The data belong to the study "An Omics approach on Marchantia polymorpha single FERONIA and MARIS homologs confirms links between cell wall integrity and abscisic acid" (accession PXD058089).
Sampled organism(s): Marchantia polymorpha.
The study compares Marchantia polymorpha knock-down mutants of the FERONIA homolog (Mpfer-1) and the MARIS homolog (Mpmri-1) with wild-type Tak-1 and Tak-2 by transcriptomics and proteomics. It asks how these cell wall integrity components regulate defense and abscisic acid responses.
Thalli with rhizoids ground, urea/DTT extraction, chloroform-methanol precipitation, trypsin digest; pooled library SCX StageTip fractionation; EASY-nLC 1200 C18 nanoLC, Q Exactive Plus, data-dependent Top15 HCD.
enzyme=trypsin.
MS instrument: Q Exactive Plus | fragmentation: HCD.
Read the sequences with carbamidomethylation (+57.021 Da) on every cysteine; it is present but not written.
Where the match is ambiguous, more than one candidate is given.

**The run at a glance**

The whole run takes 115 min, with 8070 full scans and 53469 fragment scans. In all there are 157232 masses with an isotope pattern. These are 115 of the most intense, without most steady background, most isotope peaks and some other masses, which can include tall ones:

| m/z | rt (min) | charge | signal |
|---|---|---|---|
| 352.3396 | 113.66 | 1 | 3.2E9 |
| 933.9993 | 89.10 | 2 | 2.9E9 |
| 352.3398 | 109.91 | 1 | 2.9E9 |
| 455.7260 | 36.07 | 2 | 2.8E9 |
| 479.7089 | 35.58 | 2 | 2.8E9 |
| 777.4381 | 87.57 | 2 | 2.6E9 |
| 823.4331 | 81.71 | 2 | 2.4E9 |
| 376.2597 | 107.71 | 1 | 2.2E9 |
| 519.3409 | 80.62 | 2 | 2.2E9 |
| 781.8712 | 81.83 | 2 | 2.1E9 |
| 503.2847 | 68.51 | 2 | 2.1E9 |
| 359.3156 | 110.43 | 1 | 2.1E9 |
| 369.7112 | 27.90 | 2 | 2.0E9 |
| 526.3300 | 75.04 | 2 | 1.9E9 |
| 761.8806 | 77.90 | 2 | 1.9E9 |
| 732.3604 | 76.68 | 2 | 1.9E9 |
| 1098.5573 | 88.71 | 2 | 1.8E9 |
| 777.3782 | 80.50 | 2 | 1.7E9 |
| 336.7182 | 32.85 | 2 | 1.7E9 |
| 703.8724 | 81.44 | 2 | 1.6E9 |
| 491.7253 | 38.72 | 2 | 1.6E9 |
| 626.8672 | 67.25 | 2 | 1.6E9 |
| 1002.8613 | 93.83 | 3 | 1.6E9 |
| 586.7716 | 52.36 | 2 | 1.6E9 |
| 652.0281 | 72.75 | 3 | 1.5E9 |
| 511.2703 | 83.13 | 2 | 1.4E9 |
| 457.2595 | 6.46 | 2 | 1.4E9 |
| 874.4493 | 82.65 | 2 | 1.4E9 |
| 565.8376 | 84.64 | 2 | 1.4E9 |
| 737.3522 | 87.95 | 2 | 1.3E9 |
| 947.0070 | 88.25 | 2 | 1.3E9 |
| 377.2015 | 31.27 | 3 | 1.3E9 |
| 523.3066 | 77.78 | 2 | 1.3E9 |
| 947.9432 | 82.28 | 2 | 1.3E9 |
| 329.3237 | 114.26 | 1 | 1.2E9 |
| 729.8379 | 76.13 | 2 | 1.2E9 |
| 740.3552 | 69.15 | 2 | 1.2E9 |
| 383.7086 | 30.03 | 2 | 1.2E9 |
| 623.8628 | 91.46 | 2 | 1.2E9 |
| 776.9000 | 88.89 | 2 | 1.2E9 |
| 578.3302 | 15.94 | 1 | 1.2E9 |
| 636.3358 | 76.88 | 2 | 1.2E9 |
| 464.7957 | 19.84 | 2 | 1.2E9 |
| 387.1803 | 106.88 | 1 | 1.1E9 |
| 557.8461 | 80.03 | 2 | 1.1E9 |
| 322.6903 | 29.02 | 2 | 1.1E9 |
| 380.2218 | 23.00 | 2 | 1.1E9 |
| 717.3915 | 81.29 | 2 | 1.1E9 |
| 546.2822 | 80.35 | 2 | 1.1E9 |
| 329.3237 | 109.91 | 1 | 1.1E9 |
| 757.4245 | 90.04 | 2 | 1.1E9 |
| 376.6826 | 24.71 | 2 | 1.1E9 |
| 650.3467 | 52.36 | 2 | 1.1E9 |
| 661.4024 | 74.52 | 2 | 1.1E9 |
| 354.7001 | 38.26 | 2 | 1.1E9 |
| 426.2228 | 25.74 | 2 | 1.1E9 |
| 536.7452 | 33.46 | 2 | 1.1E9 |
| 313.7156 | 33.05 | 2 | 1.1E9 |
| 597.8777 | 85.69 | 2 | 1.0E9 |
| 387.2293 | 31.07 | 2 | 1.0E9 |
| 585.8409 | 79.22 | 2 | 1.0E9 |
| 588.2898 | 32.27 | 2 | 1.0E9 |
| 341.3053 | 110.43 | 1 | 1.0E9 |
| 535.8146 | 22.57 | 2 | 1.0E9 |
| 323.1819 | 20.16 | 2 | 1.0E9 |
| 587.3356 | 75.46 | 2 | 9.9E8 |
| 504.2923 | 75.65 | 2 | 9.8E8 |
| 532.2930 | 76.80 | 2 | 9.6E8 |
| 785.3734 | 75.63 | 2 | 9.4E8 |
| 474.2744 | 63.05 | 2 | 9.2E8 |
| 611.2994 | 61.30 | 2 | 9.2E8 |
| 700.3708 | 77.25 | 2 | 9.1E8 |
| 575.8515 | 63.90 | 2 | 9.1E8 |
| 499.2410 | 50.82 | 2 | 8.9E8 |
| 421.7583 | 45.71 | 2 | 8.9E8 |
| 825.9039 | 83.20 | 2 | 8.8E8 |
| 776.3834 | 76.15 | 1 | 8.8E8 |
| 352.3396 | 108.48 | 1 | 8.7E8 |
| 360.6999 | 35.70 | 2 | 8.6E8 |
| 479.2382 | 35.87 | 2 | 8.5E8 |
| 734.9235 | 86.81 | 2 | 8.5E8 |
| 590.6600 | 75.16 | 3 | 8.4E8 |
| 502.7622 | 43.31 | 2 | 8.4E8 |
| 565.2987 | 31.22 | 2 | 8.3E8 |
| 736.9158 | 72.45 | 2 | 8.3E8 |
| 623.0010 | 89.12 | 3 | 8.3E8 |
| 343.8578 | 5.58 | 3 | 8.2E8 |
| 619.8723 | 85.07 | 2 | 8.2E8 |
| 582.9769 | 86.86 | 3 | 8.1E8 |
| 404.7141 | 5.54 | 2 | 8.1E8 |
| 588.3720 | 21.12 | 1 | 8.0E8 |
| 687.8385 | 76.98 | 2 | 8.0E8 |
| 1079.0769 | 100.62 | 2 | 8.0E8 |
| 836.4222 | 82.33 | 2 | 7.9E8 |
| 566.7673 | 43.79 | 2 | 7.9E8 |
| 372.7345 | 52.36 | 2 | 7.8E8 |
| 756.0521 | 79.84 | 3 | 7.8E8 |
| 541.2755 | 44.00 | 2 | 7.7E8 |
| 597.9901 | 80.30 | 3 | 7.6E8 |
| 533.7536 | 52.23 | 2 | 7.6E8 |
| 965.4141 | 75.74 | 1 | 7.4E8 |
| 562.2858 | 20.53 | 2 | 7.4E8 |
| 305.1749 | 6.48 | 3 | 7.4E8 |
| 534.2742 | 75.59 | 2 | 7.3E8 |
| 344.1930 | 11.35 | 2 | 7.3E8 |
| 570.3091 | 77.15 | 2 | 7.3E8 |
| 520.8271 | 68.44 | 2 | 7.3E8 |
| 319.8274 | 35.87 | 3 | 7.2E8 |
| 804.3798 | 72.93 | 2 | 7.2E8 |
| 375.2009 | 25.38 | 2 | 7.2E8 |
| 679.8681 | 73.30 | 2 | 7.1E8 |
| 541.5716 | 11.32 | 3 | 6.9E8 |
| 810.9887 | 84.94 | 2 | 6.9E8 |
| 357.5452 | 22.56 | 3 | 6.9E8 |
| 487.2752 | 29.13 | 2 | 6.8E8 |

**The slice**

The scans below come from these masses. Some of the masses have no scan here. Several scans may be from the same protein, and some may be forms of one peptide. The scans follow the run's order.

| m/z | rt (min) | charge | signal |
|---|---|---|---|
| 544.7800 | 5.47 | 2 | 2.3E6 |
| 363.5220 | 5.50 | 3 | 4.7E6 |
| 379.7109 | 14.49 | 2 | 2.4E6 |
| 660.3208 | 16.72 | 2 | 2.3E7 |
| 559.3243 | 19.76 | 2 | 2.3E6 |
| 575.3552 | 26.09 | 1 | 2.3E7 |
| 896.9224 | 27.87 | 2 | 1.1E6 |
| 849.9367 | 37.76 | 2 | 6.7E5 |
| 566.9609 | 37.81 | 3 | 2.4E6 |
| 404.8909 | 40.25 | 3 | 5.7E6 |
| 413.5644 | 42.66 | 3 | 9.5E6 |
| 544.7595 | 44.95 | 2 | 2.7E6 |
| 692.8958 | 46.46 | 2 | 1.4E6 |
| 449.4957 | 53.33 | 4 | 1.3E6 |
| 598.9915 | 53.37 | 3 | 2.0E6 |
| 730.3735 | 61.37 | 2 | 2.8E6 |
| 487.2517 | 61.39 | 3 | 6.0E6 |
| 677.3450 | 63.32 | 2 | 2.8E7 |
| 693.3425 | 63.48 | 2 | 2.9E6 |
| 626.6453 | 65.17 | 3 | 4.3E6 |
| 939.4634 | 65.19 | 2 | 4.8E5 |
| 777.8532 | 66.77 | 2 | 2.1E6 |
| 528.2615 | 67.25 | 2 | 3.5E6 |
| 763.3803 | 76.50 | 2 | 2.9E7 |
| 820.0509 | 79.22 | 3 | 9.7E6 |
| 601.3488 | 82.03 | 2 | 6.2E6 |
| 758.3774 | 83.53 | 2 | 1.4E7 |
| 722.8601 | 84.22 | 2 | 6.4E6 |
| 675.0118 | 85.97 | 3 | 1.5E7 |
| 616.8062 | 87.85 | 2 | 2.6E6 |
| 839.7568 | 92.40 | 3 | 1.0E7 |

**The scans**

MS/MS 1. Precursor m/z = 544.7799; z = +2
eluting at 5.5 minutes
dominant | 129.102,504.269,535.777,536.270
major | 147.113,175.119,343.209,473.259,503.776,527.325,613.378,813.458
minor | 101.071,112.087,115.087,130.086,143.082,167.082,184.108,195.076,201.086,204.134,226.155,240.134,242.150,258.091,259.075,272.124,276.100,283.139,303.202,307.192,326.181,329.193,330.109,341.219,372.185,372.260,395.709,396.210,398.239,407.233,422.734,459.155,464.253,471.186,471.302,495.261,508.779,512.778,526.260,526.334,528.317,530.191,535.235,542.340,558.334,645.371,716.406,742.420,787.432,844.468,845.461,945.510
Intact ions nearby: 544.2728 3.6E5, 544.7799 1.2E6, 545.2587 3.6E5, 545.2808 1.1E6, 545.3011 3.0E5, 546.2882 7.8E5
Ion assignments: 175.12: y1 | 343.21: y3 | 471.30: y4 | 542.34: y5 | 613.38: y6 | 307.19: y6²⁺ | 742.42: y7 | 813.46: y8 | 407.23: y8²⁺ | 276.10: b2 | 326.18: y3-NH3 | 258.09: b2-H2O | 259.08: b2-NH3 | 283.14: b3-CH4SO | 330.11: b3-NH3 | 459.16: b4-NH3 | 530.19: b5-NH3 | 101.07: a1 | 512.78: prec-CH4SO²⁺ | 535.78: prec-H2O²⁺ | 536.27: prec-NH3²⁺ | 201.09: int AE | 226.16: int KP | 272.12: int AEA | 112.09: Imm-R-NH3
Best candidate: QM[+15.9949]AEAAKPAR
Match confidence: 99%
Next best: none close
Source protein: nicotinate-nucleotide diphosphorylase (carboxylating) (AXG93_3036s1260, A0A176W7N6)
Another precursor seems to contribute: AATGAASTKPGR, 2+, precursor 544.30. Ions: 143.08: b2 | 329.19: y3 | 372.19: b5 | 558.33: y5 | 645.37: y6 | 716.41: y7 | 844.47: y9 | 945.51: y10

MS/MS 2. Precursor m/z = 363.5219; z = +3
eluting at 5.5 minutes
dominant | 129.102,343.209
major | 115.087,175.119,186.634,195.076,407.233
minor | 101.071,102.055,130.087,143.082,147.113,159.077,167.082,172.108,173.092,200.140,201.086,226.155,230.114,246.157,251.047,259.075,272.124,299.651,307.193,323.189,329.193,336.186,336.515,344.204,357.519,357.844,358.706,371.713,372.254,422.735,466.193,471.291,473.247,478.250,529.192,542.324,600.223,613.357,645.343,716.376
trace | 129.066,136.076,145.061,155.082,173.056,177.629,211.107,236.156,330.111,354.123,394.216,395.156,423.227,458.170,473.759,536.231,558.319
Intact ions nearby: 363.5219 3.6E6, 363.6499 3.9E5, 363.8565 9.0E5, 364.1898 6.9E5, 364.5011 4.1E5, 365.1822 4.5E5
Same neutral mass as scan 1, in a different charge state and at about the same time. Shared peaks include that scan's y1, y3, y6²⁺ and y8²⁺.
Ion assignments: 175.12: y1 | 246.16: y2 | 343.21: y3 | 172.11: y3²⁺ | 236.16: y4²⁺ | 307.19: y6²⁺ | 371.71: y7²⁺ | 407.23: y8²⁺ | 259.08: b2-NH3 | 330.11: b3-NH3 | 458.17: b4-H2O | 101.07: a1 | 357.52: prec-H2O³⁺ | 357.84: prec-NH3³⁺ | 272.12: int AEA | 102.06: Imm-E
Best candidate: QM[+15.9949]AEAAKPAR
Match confidence: 99%
Next best: none close
Source protein: nicotinate-nucleotide diphosphorylase (carboxylating) (AXG93_3036s1260, A0A176W7N6)

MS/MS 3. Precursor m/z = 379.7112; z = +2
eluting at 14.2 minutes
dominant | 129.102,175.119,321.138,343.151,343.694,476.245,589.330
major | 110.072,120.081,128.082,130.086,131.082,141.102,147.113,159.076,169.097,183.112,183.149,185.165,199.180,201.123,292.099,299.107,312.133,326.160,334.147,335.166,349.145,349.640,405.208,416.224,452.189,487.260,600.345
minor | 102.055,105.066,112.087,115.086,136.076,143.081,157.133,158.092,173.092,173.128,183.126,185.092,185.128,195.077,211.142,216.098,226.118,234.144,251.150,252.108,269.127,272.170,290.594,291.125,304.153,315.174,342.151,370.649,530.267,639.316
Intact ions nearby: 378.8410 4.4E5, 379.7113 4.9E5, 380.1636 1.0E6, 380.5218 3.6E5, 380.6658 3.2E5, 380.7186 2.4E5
Ion assignments: no ion series assigned
Best candidate: no reliable match

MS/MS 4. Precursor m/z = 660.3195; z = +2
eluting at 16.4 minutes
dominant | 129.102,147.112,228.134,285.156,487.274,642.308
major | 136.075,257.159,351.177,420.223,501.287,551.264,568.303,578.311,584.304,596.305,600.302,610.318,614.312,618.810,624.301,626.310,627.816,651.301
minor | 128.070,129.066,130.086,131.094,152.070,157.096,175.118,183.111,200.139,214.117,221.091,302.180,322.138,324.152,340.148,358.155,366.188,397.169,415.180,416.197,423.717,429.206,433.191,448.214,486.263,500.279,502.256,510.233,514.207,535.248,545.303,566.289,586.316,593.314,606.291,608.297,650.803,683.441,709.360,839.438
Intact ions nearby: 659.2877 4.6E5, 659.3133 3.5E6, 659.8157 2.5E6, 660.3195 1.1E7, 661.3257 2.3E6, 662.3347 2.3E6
Ion assignments: no ion series assigned
Best candidate: no reliable match

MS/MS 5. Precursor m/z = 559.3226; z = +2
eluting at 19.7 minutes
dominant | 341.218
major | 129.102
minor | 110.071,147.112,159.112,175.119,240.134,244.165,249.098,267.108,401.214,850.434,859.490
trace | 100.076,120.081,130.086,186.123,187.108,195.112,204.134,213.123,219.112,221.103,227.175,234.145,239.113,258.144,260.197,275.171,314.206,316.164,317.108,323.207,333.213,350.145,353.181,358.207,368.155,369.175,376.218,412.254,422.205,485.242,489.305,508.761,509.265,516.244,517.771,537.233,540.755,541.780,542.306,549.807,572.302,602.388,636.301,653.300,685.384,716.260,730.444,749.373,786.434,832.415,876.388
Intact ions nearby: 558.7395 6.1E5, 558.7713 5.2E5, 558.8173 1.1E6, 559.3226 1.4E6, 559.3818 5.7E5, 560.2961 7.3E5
Ion assignments: no ion series assigned
Best candidate: unassigned

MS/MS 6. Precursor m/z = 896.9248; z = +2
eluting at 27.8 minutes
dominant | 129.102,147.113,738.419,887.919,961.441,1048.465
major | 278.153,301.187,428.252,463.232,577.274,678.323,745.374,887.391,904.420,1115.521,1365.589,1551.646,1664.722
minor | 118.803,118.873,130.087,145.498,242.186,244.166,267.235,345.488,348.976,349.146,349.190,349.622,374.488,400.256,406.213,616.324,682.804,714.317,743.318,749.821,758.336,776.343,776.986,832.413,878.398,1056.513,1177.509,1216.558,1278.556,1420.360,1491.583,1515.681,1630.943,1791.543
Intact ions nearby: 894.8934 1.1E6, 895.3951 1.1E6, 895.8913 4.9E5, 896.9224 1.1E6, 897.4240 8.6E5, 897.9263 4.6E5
Ion assignments: 147.11: y1 | 278.15: y2 | 349.19: y3 | 406.21: y4 | 463.23: y5 | 577.27: y6 | 678.32: y7 | 904.42: y9 | 961.44: y10 | 1048.47: y11 | 1177.51: y12 | 1278.56: y13 | 1365.59: y14 | 1551.65: y16 | 776.34: y16²⁺ | 1664.72: y17 | 242.19: b2 | 428.25: b4 | 616.32: b6 | 745.37: b7 | 832.41: b8 | 1115.52: b11 | 1216.56: b12 | 1515.68: b16 | 758.34: b16²⁺ | 129.10: y1-H2O | 130.09: y1-NH3 | 887.39: y9-NH3 | 714.32: b15-NH3²⁺ | 400.26: a4 | 887.92: prec-H2O²⁺
Best candidate: KLGESTESGPETNGGAMK
Match confidence: 99%
Next best: none close
Source protein: Uncharacterized protein (AXG93_2018s1470, A0A176WCS6)

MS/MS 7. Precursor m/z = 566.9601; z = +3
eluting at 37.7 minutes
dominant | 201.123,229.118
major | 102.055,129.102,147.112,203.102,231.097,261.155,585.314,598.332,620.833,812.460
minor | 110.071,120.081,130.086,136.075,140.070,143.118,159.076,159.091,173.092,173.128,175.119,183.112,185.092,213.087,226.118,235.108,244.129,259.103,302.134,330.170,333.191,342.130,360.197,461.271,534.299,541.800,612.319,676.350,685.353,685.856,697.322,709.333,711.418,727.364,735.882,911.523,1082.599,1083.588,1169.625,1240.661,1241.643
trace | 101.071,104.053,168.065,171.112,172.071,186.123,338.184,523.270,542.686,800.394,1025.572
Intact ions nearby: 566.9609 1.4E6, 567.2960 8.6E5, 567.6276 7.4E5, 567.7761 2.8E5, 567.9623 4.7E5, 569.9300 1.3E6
Ion assignments: 147.11: y1 | 261.16: y2 | 461.27: y4 | 598.33: y5 | 711.42: y6 | 812.46: y7 | 911.52: y8 | 1025.57: y9 | 1082.60: y10 | 541.80: y10²⁺ | 1169.63: y11 | 585.31: y11²⁺ | 1240.66: y12 | 620.83: y12²⁺ | 685.35: y13²⁺ | 735.88: y14²⁺ | 800.39: y15²⁺ | 229.12: b2 | 129.10: y1-H2O | 130.09: y1-NH3 | 244.13: y2-NH3 | 612.32: y12-NH3²⁺ | 676.35: y13-H2O²⁺ | 727.36: y14-NH3²⁺ | 201.12: a2 | 159.08: int AS | 172.07: int GN | 203.10: int ET-CO | 213.09: int ET-H2O | 231.10: int ET | 259.10: int SGN | 302.13: int TEA | 338.18: int HTV | 102.06: Imm-E | 110.07: Imm-H | 685.86: y13²⁺ iso1
Best candidate: VETEASGNVTLHTVNK
Match confidence: 99%
Next best: none close
Source protein: nicotinate-nucleotide diphosphorylase (carboxylating) (AXG93_3036s1260, A0A176W7N6)

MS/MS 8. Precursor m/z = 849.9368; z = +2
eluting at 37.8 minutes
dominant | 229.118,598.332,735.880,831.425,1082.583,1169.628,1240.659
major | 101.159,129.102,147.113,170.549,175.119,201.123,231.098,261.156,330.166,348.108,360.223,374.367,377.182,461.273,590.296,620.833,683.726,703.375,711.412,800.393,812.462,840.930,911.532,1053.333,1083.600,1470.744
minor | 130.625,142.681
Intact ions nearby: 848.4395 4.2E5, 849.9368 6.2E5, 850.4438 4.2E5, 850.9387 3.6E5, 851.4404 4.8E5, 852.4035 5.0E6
Same neutral mass as scan 7, at another charge and at about the same time. Recurring here: that scan's y7, y8, y10, y11, y12, y12²⁺, y14²⁺ and y15²⁺.
Ion assignments: 147.11: y1 | 261.16: y2 | 360.22: y3 | 461.27: y4 | 598.33: y5 | 711.41: y6 | 812.46: y7 | 911.53: y8 | 1082.58: y10 | 1169.63: y11 | 1240.66: y12 | 620.83: y12²⁺ | 1470.74: y14 | 735.88: y14²⁺ | 800.39: y15²⁺ | 229.12: b2 | 330.17: b3 | 129.10: y1-H2O | 201.12: a2 | 840.93: prec-H2O²⁺ | 231.10: int ET
Best candidate: VETEASGNVTLHTVNK
Match confidence: 99%
Next best: none close
Source protein: nicotinate-nucleotide diphosphorylase (carboxylating) (AXG93_3036s1260, A0A176W7N6)

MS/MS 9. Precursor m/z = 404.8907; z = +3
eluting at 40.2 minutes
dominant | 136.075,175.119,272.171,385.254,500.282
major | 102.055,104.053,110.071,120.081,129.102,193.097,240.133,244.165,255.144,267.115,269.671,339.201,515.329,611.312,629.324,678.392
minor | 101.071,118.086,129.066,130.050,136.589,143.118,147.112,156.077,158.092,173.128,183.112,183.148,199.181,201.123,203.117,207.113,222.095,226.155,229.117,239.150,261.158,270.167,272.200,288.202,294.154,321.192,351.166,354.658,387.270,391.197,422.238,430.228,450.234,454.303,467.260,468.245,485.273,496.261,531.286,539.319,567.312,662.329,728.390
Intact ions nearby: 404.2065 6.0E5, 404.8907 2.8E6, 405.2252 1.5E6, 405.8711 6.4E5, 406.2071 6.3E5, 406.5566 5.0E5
Ion assignments: 175.12: y1 | 272.17: y2 | 136.59: y2²⁺ | 385.25: y3 | 500.28: y4 | 629.32: y5 | 728.39: y6 | 485.27: b4 | 158.09: y1-NH3 | 255.14: y2-NH3 | 611.31: y5-H2O | 239.15: b2-H2O | 240.13: b2-NH3 | 120.08: b2-H2O²⁺ | 339.20: b3-NH3 | 467.26: b4-H2O | 468.25: b4-NH3 | 567.31: b5-NH3 | 101.07: a1 | 201.12: int VE-CO | 229.12: int VE | 102.06: Imm-E
Best candidate: QKVEVEDIPR
Match confidence: 99%
Next best: none close
Source protein: alpha-1,2-Mannosidase (Mp_1g05980, A0AAF6AM05)

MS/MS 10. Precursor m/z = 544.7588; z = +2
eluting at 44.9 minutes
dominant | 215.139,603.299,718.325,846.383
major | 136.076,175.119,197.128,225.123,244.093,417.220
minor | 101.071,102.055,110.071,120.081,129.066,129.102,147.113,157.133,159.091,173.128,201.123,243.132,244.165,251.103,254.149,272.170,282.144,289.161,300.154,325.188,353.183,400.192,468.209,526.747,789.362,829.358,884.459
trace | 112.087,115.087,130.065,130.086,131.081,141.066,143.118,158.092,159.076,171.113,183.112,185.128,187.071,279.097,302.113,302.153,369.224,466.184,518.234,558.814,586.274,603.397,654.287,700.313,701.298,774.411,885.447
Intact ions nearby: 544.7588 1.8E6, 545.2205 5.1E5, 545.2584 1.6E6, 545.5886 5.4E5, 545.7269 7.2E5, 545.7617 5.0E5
Ion assignments: 175.12: y1 | 289.16: y2 | 417.22: y3 | 603.30: y4 | 302.15: y4²⁺ | 718.33: y5 | 789.36: y6 | 846.38: y7 | 243.13: b2 | 300.15: b3 | 158.09: y1-NH3 | 400.19: y3-NH3 | 586.27: y4-NH3 | 700.31: y5-H2O | 701.30: y5-NH3 | 829.36: y7-NH3 | 225.12: b2-H2O | 282.14: b3-H2O | 353.18: b4-H2O | 468.21: b5-H2O | 654.29: b6-H2O | 102.06: a1 | 215.14: a2 | 129.07: int GA | 143.12: int LG-CO | 159.08: int AD-CO | 171.11: int LG | 187.07: int AD | 244.09: int GAD | 302.11: int DW | 101.07: Imm-Q | 112.09: Imm-R-NH3 | 159.09: Imm-W
Best candidate: ELGADWQNR
Match confidence: 99%
Next best: none close
Source protein: ABC1 atypical kinase-like domain-containing protein (AXG93_500s1010, A0A176WT32)

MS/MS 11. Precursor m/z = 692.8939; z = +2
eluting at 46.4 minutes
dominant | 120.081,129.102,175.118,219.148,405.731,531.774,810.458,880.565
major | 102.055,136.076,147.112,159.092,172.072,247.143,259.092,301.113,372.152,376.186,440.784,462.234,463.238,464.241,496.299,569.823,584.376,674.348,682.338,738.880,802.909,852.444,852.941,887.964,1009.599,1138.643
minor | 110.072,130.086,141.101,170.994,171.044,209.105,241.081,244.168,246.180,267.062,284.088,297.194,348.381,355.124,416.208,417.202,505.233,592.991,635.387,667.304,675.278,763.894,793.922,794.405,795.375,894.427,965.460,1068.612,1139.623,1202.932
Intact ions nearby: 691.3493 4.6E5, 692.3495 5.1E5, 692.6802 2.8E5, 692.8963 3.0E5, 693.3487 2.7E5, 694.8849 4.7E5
Ion assignments: 147.11: y1 | 246.18: y2 | 584.38: y5 | 880.57: y8 | 440.78: y8²⁺ | 1009.60: y9 | 1138.64: y10 | 569.82: y10²⁺ | 247.14: b2 | 376.19: b3 | 505.23: b4 | 129.10: y1-H2O | 130.09: y1-NH3 | 496.30: y9-H2O²⁺ | 219.15: a2 | 297.19: int PAK | 635.39: int PAKPQI | 102.06: Imm-E | 120.08: Imm-F
Best candidate: FVEEPAKPQIVK
Match confidence: 99%
Next best: none close
Source protein: Uncharacterized protein (AXG93_2018s1470, A0A176WCS6)

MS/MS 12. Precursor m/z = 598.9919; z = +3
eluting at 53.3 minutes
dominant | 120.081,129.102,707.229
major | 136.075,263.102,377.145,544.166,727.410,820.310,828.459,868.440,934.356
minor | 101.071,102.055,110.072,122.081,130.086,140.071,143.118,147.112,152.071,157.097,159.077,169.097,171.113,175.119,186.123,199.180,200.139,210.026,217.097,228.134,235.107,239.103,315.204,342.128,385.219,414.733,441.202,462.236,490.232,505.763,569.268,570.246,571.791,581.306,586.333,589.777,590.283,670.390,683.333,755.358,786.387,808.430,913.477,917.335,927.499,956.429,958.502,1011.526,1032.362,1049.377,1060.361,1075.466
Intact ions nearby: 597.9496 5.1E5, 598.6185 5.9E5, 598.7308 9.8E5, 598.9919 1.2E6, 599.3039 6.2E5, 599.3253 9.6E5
Ion assignments: 147.11: y1 | 385.22: y3 | 670.39: y6 | 727.41: y7 | 828.46: y8 | 414.73: y8²⁺ | 186.12: b2 | 755.36: b7 | 868.44: b8 | 129.10: y1-H2O | 130.09: y1-NH3 | 169.10: b2-NH3 | 102.06: Imm-E | 110.07: Imm-H
Best candidate: GKPEDVELVTGATIHTK
Match confidence: 99%
Next best: none close
Source protein: Cytochrome P450 (AXG93_3053s1070, A0A176WS65)

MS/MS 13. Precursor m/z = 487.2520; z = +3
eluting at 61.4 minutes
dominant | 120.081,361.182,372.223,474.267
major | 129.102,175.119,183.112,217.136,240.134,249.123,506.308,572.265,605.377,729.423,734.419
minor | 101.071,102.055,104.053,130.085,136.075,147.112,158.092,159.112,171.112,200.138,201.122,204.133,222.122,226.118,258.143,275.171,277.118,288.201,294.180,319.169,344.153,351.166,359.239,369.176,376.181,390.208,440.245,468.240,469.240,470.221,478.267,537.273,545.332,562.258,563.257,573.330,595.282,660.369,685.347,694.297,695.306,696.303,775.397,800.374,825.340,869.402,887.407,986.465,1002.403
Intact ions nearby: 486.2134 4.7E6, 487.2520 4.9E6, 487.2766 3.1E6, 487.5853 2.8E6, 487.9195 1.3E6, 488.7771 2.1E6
Ion assignments: 175.12: y1 | 361.18: y3 | 474.27: y4 | 573.33: y5 | 660.37: y6 | 775.40: y7 | 200.14: b2 | 572.27: b5 | 685.35: b6 | 800.37: b7 | 887.41: b8 | 986.47: b9 | 158.09: y1-NH3 | 344.15: y3-NH3 | 183.11: b2-NH3 | 869.40: b8-H2O | 101.07: Imm-Q | 102.06: Imm-E
Best candidate: KAQDEIDSVLGER
Match confidence: 99%
Next best: none close
Source protein: Cytochrome P450 (AXG93_3053s1070, A0A176WS65)

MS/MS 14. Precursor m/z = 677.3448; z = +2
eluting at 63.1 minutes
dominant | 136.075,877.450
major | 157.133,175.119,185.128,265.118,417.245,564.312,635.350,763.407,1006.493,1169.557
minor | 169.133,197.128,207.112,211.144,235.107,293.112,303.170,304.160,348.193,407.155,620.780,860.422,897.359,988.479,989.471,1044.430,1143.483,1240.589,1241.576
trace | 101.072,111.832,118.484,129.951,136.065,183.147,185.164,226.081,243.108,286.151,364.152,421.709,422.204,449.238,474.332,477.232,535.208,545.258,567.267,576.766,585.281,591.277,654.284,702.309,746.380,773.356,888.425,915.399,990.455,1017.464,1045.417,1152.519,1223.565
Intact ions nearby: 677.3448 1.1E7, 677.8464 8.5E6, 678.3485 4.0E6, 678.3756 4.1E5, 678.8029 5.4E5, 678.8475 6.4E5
Ion assignments: 175.12: y1 | 304.16: y2 | 417.25: y3 | 564.31: y4 | 635.35: y5 | 763.41: y6 | 877.45: y7 | 1006.49: y8 | 1169.56: y9 | 585.28: y9²⁺ | 1240.59: y10 | 185.13: b2 | 348.19: b3 | 477.23: b4 | 591.28: b5 | 286.15: y2-H2O | 746.38: y6-NH3 | 860.42: y7-NH3 | 988.48: y8-H2O | 989.47: y8-NH3 | 1152.52: y9-NH3 | 576.77: y9-NH3²⁺ | 1223.57: y10-NH3 | 702.31: b6-NH3 | 157.13: a2 | 449.24: a4 | 207.11: int AY-CO | 235.11: int AY | 243.11: int NQ | 265.12: int YE-CO | 293.11: int YE | 364.15: int AYE | 407.16: int YEN | 101.07: Imm-Q | 136.08: Imm-Y
Best candidate: LAYENQAFIER
Match confidence: 99%
Next best: none close
Source protein: Fungal lipase-type domain-containing protein (AXG93_4492s1210, A0A176W5C4)

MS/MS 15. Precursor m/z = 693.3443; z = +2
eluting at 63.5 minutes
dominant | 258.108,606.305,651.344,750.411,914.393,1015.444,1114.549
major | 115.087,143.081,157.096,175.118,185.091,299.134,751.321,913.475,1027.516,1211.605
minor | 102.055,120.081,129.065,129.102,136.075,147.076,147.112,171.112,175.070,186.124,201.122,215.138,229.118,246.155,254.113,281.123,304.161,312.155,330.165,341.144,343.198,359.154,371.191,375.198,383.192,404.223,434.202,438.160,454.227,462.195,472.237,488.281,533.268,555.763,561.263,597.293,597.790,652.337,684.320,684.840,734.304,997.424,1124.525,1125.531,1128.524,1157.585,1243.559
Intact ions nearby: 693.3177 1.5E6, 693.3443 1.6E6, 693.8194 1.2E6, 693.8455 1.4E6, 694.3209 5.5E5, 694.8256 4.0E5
Ion assignments: 175.12: y1 | 304.16: y2 | 375.20: y3 | 488.28: y4 | 651.34: y5 | 750.41: y6 | 913.48: y7 | 1027.52: y8 | 1114.55: y9 | 1211.61: y10 | 606.31: y10²⁺ | 175.07: b2 | 359.15: b4 | 597.79: y10-NH3²⁺ | 254.11: b3-H2O | 341.14: b4-H2O | 147.08: a2 | 157.10: int SP-CO | 185.09: int SP | 281.12: int PSN-H2O | 299.13: int PSN | 462.20: int PSNY | 561.26: int PSNYV | 102.06: Imm-E | 136.08: Imm-Y
Best candidate: SSPSNYVYLAER
Match confidence: 90%
Next best: none close
Source protein: alpha-1,2-Mannosidase (Mp_1g05980, A0AAF6AM05)

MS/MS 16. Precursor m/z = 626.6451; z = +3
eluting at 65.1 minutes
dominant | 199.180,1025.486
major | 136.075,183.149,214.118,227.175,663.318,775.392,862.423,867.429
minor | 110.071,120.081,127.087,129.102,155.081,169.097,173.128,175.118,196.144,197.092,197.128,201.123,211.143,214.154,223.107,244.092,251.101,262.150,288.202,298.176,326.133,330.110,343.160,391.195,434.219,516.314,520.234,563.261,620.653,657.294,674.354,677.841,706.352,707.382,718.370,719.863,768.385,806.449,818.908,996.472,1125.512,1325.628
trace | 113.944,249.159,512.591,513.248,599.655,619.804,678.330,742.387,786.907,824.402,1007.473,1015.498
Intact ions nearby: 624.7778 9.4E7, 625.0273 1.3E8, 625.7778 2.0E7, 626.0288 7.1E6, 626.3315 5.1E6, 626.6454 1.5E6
Ion assignments: 175.12: y1 | 262.15: y2 | 391.20: y3 | 520.23: y4 | 657.29: y5 | 867.43: y7 | 434.22: y7²⁺ | 996.47: y8 | 1125.51: y9 | 563.26: y9²⁺ | 619.80: y10²⁺ | 1325.63: y11 | 663.32: y11²⁺ | 719.86: y12²⁺ | 768.39: y13²⁺ | 512.59: y13³⁺ | 214.12: b2 | 343.16: b3 | 824.40: y14-NH3²⁺ | 197.09: b2-NH3 | 326.13: b3-NH3 | 298.18: int PIS | 110.07: Imm-H
Best candidate: VNEPISLEEPIHEESR
Match confidence: 99%
Next best: none close
Source protein: alpha-1,2-Mannosidase (Mp_1g05980, A0AAF6AM05)

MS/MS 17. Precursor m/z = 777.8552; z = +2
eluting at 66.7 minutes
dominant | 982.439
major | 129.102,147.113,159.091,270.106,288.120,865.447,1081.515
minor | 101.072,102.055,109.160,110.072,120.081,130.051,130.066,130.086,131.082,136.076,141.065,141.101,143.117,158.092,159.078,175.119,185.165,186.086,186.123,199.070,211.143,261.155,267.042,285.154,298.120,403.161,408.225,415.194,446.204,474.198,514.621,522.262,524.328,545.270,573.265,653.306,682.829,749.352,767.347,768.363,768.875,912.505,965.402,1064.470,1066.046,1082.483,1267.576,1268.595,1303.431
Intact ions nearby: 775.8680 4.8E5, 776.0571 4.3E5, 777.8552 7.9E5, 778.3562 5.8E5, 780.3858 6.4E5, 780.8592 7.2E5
Ion assignments: 147.11: y1 | 261.16: y2 | 408.23: y3 | 522.26: y4 | 653.31: y5 | 767.35: y6 | 982.44: y8 | 1081.52: y9 | 1267.58: y10 | 159.08: b2 | 288.12: b3 | 474.20: b4 | 573.27: b5 | 129.10: y1-H2O | 130.09: y1-NH3 | 965.40: y8-NH3 | 1064.47: y9-NH3 | 141.07: b2-H2O | 270.11: b3-H2O | 131.08: a2 | 446.20: a4 | 545.27: a5 | 403.16: int SEW | 415.19: int EWV | 101.07: Imm-Q | 102.06: Imm-E | 120.08: Imm-F | 159.09: Imm-W
Best candidate: ASEWVSQNMNFNK
Match confidence: 99%
Next best: none close
Source protein: alpha-1,2-Mannosidase (Mp_1g05980, A0AAF6AM05)

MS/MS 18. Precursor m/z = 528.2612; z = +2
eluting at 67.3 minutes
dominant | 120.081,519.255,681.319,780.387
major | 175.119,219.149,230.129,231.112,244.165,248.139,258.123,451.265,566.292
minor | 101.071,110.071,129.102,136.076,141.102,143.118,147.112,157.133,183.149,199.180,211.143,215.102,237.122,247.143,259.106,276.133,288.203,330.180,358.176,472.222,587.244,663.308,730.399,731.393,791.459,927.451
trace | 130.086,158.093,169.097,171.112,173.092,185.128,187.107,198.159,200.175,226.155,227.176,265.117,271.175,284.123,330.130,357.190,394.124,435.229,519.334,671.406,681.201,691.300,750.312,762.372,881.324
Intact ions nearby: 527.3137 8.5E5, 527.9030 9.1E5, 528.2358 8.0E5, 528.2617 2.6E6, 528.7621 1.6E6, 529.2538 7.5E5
Ion assignments: 175.12: y1 | 288.20: y2 | 451.27: y3 | 566.29: y4 | 681.32: y5 | 780.39: y6 | 927.45: y7 | 276.13: b2 | 158.09: y1-NH3 | 271.18: y2-NH3 | 663.31: y5-H2O | 762.37: y6-H2O | 258.12: b2-H2O | 259.11: b2-NH3 | 357.19: b3-H2O | 358.18: b3-NH3 | 472.22: b4-H2O | 587.24: b5-H2O | 750.31: b6-H2O | 101.07: a1 | 248.14: a2 | 519.26: prec-H2O²⁺ | 187.11: int VD-CO | 215.10: int VD | 219.15: int FV-CO | 247.14: int FV | 330.13: int VDD | 394.12: int DDY | 120.08: Imm-F | 136.08: Imm-Y
Best candidate: QFVDDYLR
Match confidence: 99%
Next best: none close
Source protein: ABC1 atypical kinase-like domain-containing protein (AXG93_500s1010, A0A176WT32)

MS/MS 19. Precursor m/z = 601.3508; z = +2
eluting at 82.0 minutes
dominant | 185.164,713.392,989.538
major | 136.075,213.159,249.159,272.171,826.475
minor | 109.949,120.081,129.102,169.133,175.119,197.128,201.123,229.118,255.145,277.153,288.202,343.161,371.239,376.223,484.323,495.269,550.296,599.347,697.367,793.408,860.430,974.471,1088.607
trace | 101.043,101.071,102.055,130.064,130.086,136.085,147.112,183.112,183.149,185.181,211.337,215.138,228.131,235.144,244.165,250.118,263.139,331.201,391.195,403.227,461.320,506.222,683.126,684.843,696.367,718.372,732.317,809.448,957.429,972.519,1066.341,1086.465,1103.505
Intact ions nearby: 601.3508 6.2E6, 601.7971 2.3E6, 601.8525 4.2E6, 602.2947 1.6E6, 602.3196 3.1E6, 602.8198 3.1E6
Ion assignments: 175.12: y1 | 272.17: y2 | 371.24: y3 | 484.32: y4 | 599.35: y5 | 713.39: y6 | 826.48: y7 | 989.54: y8 | 495.27: y8²⁺ | 1088.61: y9 | 213.16: b2 | 376.22: b3 | 718.37: b6 | 255.15: y2-NH3 | 696.37: y6-NH3 | 809.45: y7-NH3 | 972.52: y8-NH3 | 185.16: a2 | 169.13: int VP-CO | 197.13: int VP | 201.12: int DL-CO | 228.13: int LN | 229.12: int DL | 235.14: int VY-CO | 249.16: int YL-CO | 263.14: int VY | 277.15: int YL | 343.16: int LND | 391.20: int YLN | 506.22: int YLND | 136.08: Imm-Y
Best candidate: IVYLNDLVPR
Match confidence: 99%
Next best: none close
Source protein: Fungal lipase-type domain-containing protein (AXG93_4492s1210, A0A176W5C4)

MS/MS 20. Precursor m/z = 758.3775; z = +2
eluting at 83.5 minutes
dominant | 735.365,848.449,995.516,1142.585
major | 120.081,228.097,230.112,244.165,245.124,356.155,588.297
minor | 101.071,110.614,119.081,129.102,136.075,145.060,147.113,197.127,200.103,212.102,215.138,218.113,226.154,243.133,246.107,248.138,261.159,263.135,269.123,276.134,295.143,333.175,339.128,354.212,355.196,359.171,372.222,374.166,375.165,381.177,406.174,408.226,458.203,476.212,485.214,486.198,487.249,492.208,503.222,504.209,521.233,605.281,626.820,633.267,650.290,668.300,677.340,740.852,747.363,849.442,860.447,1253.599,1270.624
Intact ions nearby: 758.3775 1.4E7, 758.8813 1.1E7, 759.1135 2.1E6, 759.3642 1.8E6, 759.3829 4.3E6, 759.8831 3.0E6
Ion assignments: 147.11: y1 | 244.17: y2 | 372.22: y3 | 487.25: y4 | 588.30: y5 | 735.37: y6 | 848.45: y7 | 995.52: y8 | 1142.59: y9 | 145.06: b2 | 246.11: b3 | 374.17: b4 | 521.23: b5 | 668.30: b6 | 129.10: y1-H2O | 226.15: y2-H2O | 354.21: y3-H2O | 355.20: y3-NH3 | 626.82: y10-H2O²⁺ | 677.34: y11-H2O²⁺ | 228.10: b3-H2O | 356.16: b4-H2O | 503.22: b5-H2O | 504.21: b5-NH3 | 650.29: b6-H2O | 218.11: a3 | 212.10: int TQ-H2O | 230.11: int TQ | 248.14: int QF-CO | 261.16: int FI | 276.13: int QF | 295.14: int FF | 408.23: int FFI | 492.21: int FTDQ | 101.07: Imm-Q | 120.08: Imm-F
Best candidate: SGTQFFIFTDQPK
Match confidence: 99%
Next best: none close
Source protein: Fungal lipase-type domain-containing protein (AXG93_4492s1210, A0A176W5C4)

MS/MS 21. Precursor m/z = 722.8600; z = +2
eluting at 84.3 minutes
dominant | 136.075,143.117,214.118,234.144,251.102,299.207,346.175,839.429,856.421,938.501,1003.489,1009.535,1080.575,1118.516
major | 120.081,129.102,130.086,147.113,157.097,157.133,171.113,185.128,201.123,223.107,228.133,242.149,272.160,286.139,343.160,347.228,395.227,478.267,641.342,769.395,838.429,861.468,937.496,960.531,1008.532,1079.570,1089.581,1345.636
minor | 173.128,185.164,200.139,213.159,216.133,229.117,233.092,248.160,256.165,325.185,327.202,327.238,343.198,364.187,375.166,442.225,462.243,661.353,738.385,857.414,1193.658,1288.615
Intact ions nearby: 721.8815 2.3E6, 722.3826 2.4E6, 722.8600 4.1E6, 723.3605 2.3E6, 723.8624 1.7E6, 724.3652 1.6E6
Ion assignments: 147.11: y1 | 234.14: y2 | 347.23: y3 | 478.27: y4 | 769.40: y6 | 856.42: y7 | 1003.49: y8 | 1118.52: y9 | 1288.62: y11 | 1345.64: y12 | 157.10: b2 | 214.12: b3 | 327.20: b4 | 442.23: b5 | 130.09: y1-NH3 | 216.13: y2-H2O | 129.10: a2 | 299.21: a4 | 143.12: int GL-CO | 171.11: int GL | 173.13: int IS-CO | 201.12: int IS | 228.13: int GGL | 229.12: int LD | 286.14: int GLD | 343.16: int GGLD | 120.08: Imm-F | 136.08: Imm-Y
Best candidate: VGGLDFSQYMISK
Match confidence: 99%
Next best: none close
Source protein: Fungal lipase-type domain-containing protein (AXG93_4492s1210, A0A176W5C4)
Another precursor seems to contribute: YSIAAVTNDIFTK, 2+, precursor 721.88. Ions: 248.16: y2 | 251.10: b2 | 364.19: b3 | 395.23: y3 | 838.43: y7 | 937.50: y8 | 1008.53: y9 | 1079.57: y10

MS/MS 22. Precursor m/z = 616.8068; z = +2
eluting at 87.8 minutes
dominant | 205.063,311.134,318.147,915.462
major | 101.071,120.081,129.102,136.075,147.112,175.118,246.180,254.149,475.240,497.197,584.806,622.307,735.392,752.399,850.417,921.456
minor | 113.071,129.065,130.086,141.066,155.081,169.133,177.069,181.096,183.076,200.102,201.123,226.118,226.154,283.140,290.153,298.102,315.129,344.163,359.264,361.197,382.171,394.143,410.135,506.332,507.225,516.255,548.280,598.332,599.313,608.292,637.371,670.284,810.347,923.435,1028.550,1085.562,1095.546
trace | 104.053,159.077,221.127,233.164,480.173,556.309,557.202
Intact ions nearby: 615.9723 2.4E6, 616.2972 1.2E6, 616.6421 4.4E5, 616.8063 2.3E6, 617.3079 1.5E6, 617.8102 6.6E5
Ion assignments: 147.11: y1 | 246.18: y2 | 359.26: y3 | 506.33: y4 | 637.37: y5 | 752.40: y6 | 915.46: y7 | 1028.55: y8 | 1085.56: y9 | 205.06: b2 | 318.15: b3 | 129.10: y1-H2O | 130.09: y1-NH3 | 141.07: b2-CH4SO | 254.15: b3-CH4SO | 810.35: b7-CH4SO | 923.44: b8-CH4SO | 177.07: a2 | 290.15: a3 | 584.81: prec-CH4SO²⁺ | 608.29: prec-NH3²⁺ | 394.14: int DMF | 410.14: int YDM | 507.23: int DMFL | 557.20: int YDMF | 104.05: Imm-M | 120.08: Imm-F | 136.08: Imm-Y
Best candidate: M[+15.9949]GLYDMFLVK
Match confidence: 99%
Next best: none close
Source protein: nicotinate-nucleotide diphosphorylase (carboxylating) (AXG93_3036s1260, A0A176W7N6)

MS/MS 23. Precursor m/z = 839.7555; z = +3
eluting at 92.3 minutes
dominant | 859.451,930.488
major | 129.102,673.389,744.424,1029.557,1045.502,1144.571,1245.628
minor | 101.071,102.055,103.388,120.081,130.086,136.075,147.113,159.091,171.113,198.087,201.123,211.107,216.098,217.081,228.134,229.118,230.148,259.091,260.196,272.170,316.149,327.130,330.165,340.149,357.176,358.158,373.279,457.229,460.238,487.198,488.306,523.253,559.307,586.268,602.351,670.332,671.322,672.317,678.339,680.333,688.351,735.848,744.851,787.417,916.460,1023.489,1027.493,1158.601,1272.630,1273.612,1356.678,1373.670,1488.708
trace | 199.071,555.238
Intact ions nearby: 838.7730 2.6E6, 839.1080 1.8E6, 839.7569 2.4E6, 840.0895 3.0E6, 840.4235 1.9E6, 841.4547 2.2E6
Ion assignments: 147.11: y1 | 260.20: y2 | 373.28: y3 | 488.31: y4 | 602.35: y5 | 673.39: y6 | 744.42: y7 | 859.45: y8 | 930.49: y9 | 1029.56: y10 | 1158.60: y11 | 1245.63: y12 | 230.15: b2 | 460.24: b4 | 559.31: b5 | 688.35: b6 | 787.42: b7 | 916.46: b8 | 1045.50: b9 | 523.25: b9²⁺ | 1144.57: b10 | 1272.63: b11 | 680.33: b12²⁺ | 1488.71: b13 | 744.85: b13²⁺ | 129.10: y1-H2O | 130.09: y1-NH3 | 457.23: y9-NH3²⁺ | 678.34: y13-H2O²⁺ | 670.33: b6-H2O | 671.32: b6-NH3 | 1027.49: b9-H2O | 735.85: b13-H2O²⁺ | 171.11: int VA | 198.09: int QS-H2O | 199.07: int SE-H2O | 201.12: int EV-CO | 211.11: int EV-H2O | 216.10: int QS | 217.08: int SE | 228.13: int VQ | 229.12: int EV | 259.09: int EE | 316.15: int SEV | 330.17: int TEV | 340.15: int EVE-H2O | 357.18: int EVQ | 358.16: int EVE | 101.07: Imm-Q | 102.06: Imm-E
Best candidate: TKTEVEVEEVQSEVADAANDLLK
Match confidence: 99%
Next best: none close
Source protein: Cyanobacterial aminoacyl-tRNA synthetase CAAD domain-containing protein (AXG93_2752s2230, A0A176VWF0)

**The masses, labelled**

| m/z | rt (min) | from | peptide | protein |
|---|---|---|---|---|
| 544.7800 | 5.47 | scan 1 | QM[+15.9949]AEAAKPAR | nicotinate-nucleotide diphosphorylase (carboxylating) (A0A176W7N6) |
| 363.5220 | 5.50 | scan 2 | QM[+15.9949]AEAAKPAR | nicotinate-nucleotide diphosphorylase (carboxylating) (A0A176W7N6) |
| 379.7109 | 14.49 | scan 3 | unknown | - |
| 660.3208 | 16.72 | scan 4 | unknown | - |
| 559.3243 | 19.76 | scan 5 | unknown | - |
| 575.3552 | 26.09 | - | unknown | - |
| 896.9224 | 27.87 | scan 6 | KLGESTESGPETNGGAMK | Uncharacterized protein (A0A176WCS6) |
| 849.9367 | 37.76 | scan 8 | VETEASGNVTLHTVNK | nicotinate-nucleotide diphosphorylase (carboxylating) (A0A176W7N6) |
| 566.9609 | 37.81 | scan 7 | VETEASGNVTLHTVNK | nicotinate-nucleotide diphosphorylase (carboxylating) (A0A176W7N6) |
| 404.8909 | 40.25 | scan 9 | QKVEVEDIPR | alpha-1,2-Mannosidase (A0AAF6AM05) |
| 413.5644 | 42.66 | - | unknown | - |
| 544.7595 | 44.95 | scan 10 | ELGADWQNR | ABC1 atypical kinase-like domain-containing protein (A0A176WT32) |
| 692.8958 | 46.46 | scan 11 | FVEEPAKPQIVK | Uncharacterized protein (A0A176WCS6) |
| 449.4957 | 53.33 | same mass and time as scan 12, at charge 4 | GKPEDVELVTGATIHTK | Cytochrome P450 (A0A176WS65) |
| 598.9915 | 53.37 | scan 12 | GKPEDVELVTGATIHTK | Cytochrome P450 (A0A176WS65) |
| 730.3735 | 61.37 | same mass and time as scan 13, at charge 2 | KAQDEIDSVLGER | Cytochrome P450 (A0A176WS65) |
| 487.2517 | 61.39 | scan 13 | KAQDEIDSVLGER | Cytochrome P450 (A0A176WS65) |
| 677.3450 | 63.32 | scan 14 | LAYENQAFIER | Fungal lipase-type domain-containing protein (A0A176W5C4) |
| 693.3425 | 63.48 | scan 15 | SSPSNYVYLAER | alpha-1,2-Mannosidase (A0AAF6AM05) |
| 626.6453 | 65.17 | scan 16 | VNEPISLEEPIHEESR | alpha-1,2-Mannosidase (A0AAF6AM05) |
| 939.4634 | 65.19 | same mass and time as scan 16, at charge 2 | VNEPISLEEPIHEESR | alpha-1,2-Mannosidase (A0AAF6AM05) |
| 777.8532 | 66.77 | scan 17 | ASEWVSQNMNFNK | alpha-1,2-Mannosidase (A0AAF6AM05) |
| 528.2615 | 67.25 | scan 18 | QFVDDYLR | ABC1 atypical kinase-like domain-containing protein (A0A176WT32) |
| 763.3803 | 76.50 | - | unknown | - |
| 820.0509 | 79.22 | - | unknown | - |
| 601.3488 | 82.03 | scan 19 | IVYLNDLVPR | Fungal lipase-type domain-containing protein (A0A176W5C4) |
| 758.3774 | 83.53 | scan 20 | SGTQFFIFTDQPK | Fungal lipase-type domain-containing protein (A0A176W5C4) |
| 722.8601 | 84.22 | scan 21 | VGGLDFSQYMISK | Fungal lipase-type domain-containing protein (A0A176W5C4) |
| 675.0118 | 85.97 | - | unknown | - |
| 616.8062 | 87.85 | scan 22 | M[+15.9949]GLYDMFLVK | nicotinate-nucleotide diphosphorylase (carboxylating) (A0A176W7N6) |
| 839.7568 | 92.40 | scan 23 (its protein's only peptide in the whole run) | TKTEVEVEEVQSEVADAANDLLK | Cyanobacterial aminoacyl-tRNA synthetase CAAD domain-containing protein (A0A176VWF0) (rests on one peptide) |

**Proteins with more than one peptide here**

- Scans 1, 2, 7, 8 and 22: 3 peptides of nicotinate-nucleotide diphosphorylase (carboxylating) (AXG93_3036s1260, A0A176W7N6). These scans cover residues 330-339, 368-377 and 464-479 of its 514 residues.
- Scans 6 and 11: 2 peptides of Uncharacterized protein (AXG93_2018s1470, A0A176WCS6). These scans cover residues 508-537 of its 558 residues.
- Scans 9, 15, 16 and 17: 4 peptides of alpha-1,2-Mannosidase (Mp_1g05980, A0AAF6AM05). These scans cover residues 77-86, 208-220, 400-411 and 588-603 of its 648 residues.
- Scans 10 and 18: 2 peptides of ABC1 atypical kinase-like domain-containing protein (AXG93_500s1010, A0A176WT32). These scans cover residues 337-345 and 476-483 of its 610 residues.
- Scans 12 and 13: 2 peptides of Cytochrome P450 (AXG93_3053s1070, A0A176WS65). These scans cover residues 388-400 and 555-571 of its 597 residues.
- Scans 14, 19, 20 and 21: 4 peptides of Fungal lipase-type domain-containing protein (AXG93_4492s1210, A0A176W5C4). These scans cover residues 175-185, 209-221, 369-381 and 390-399 of its 573 residues.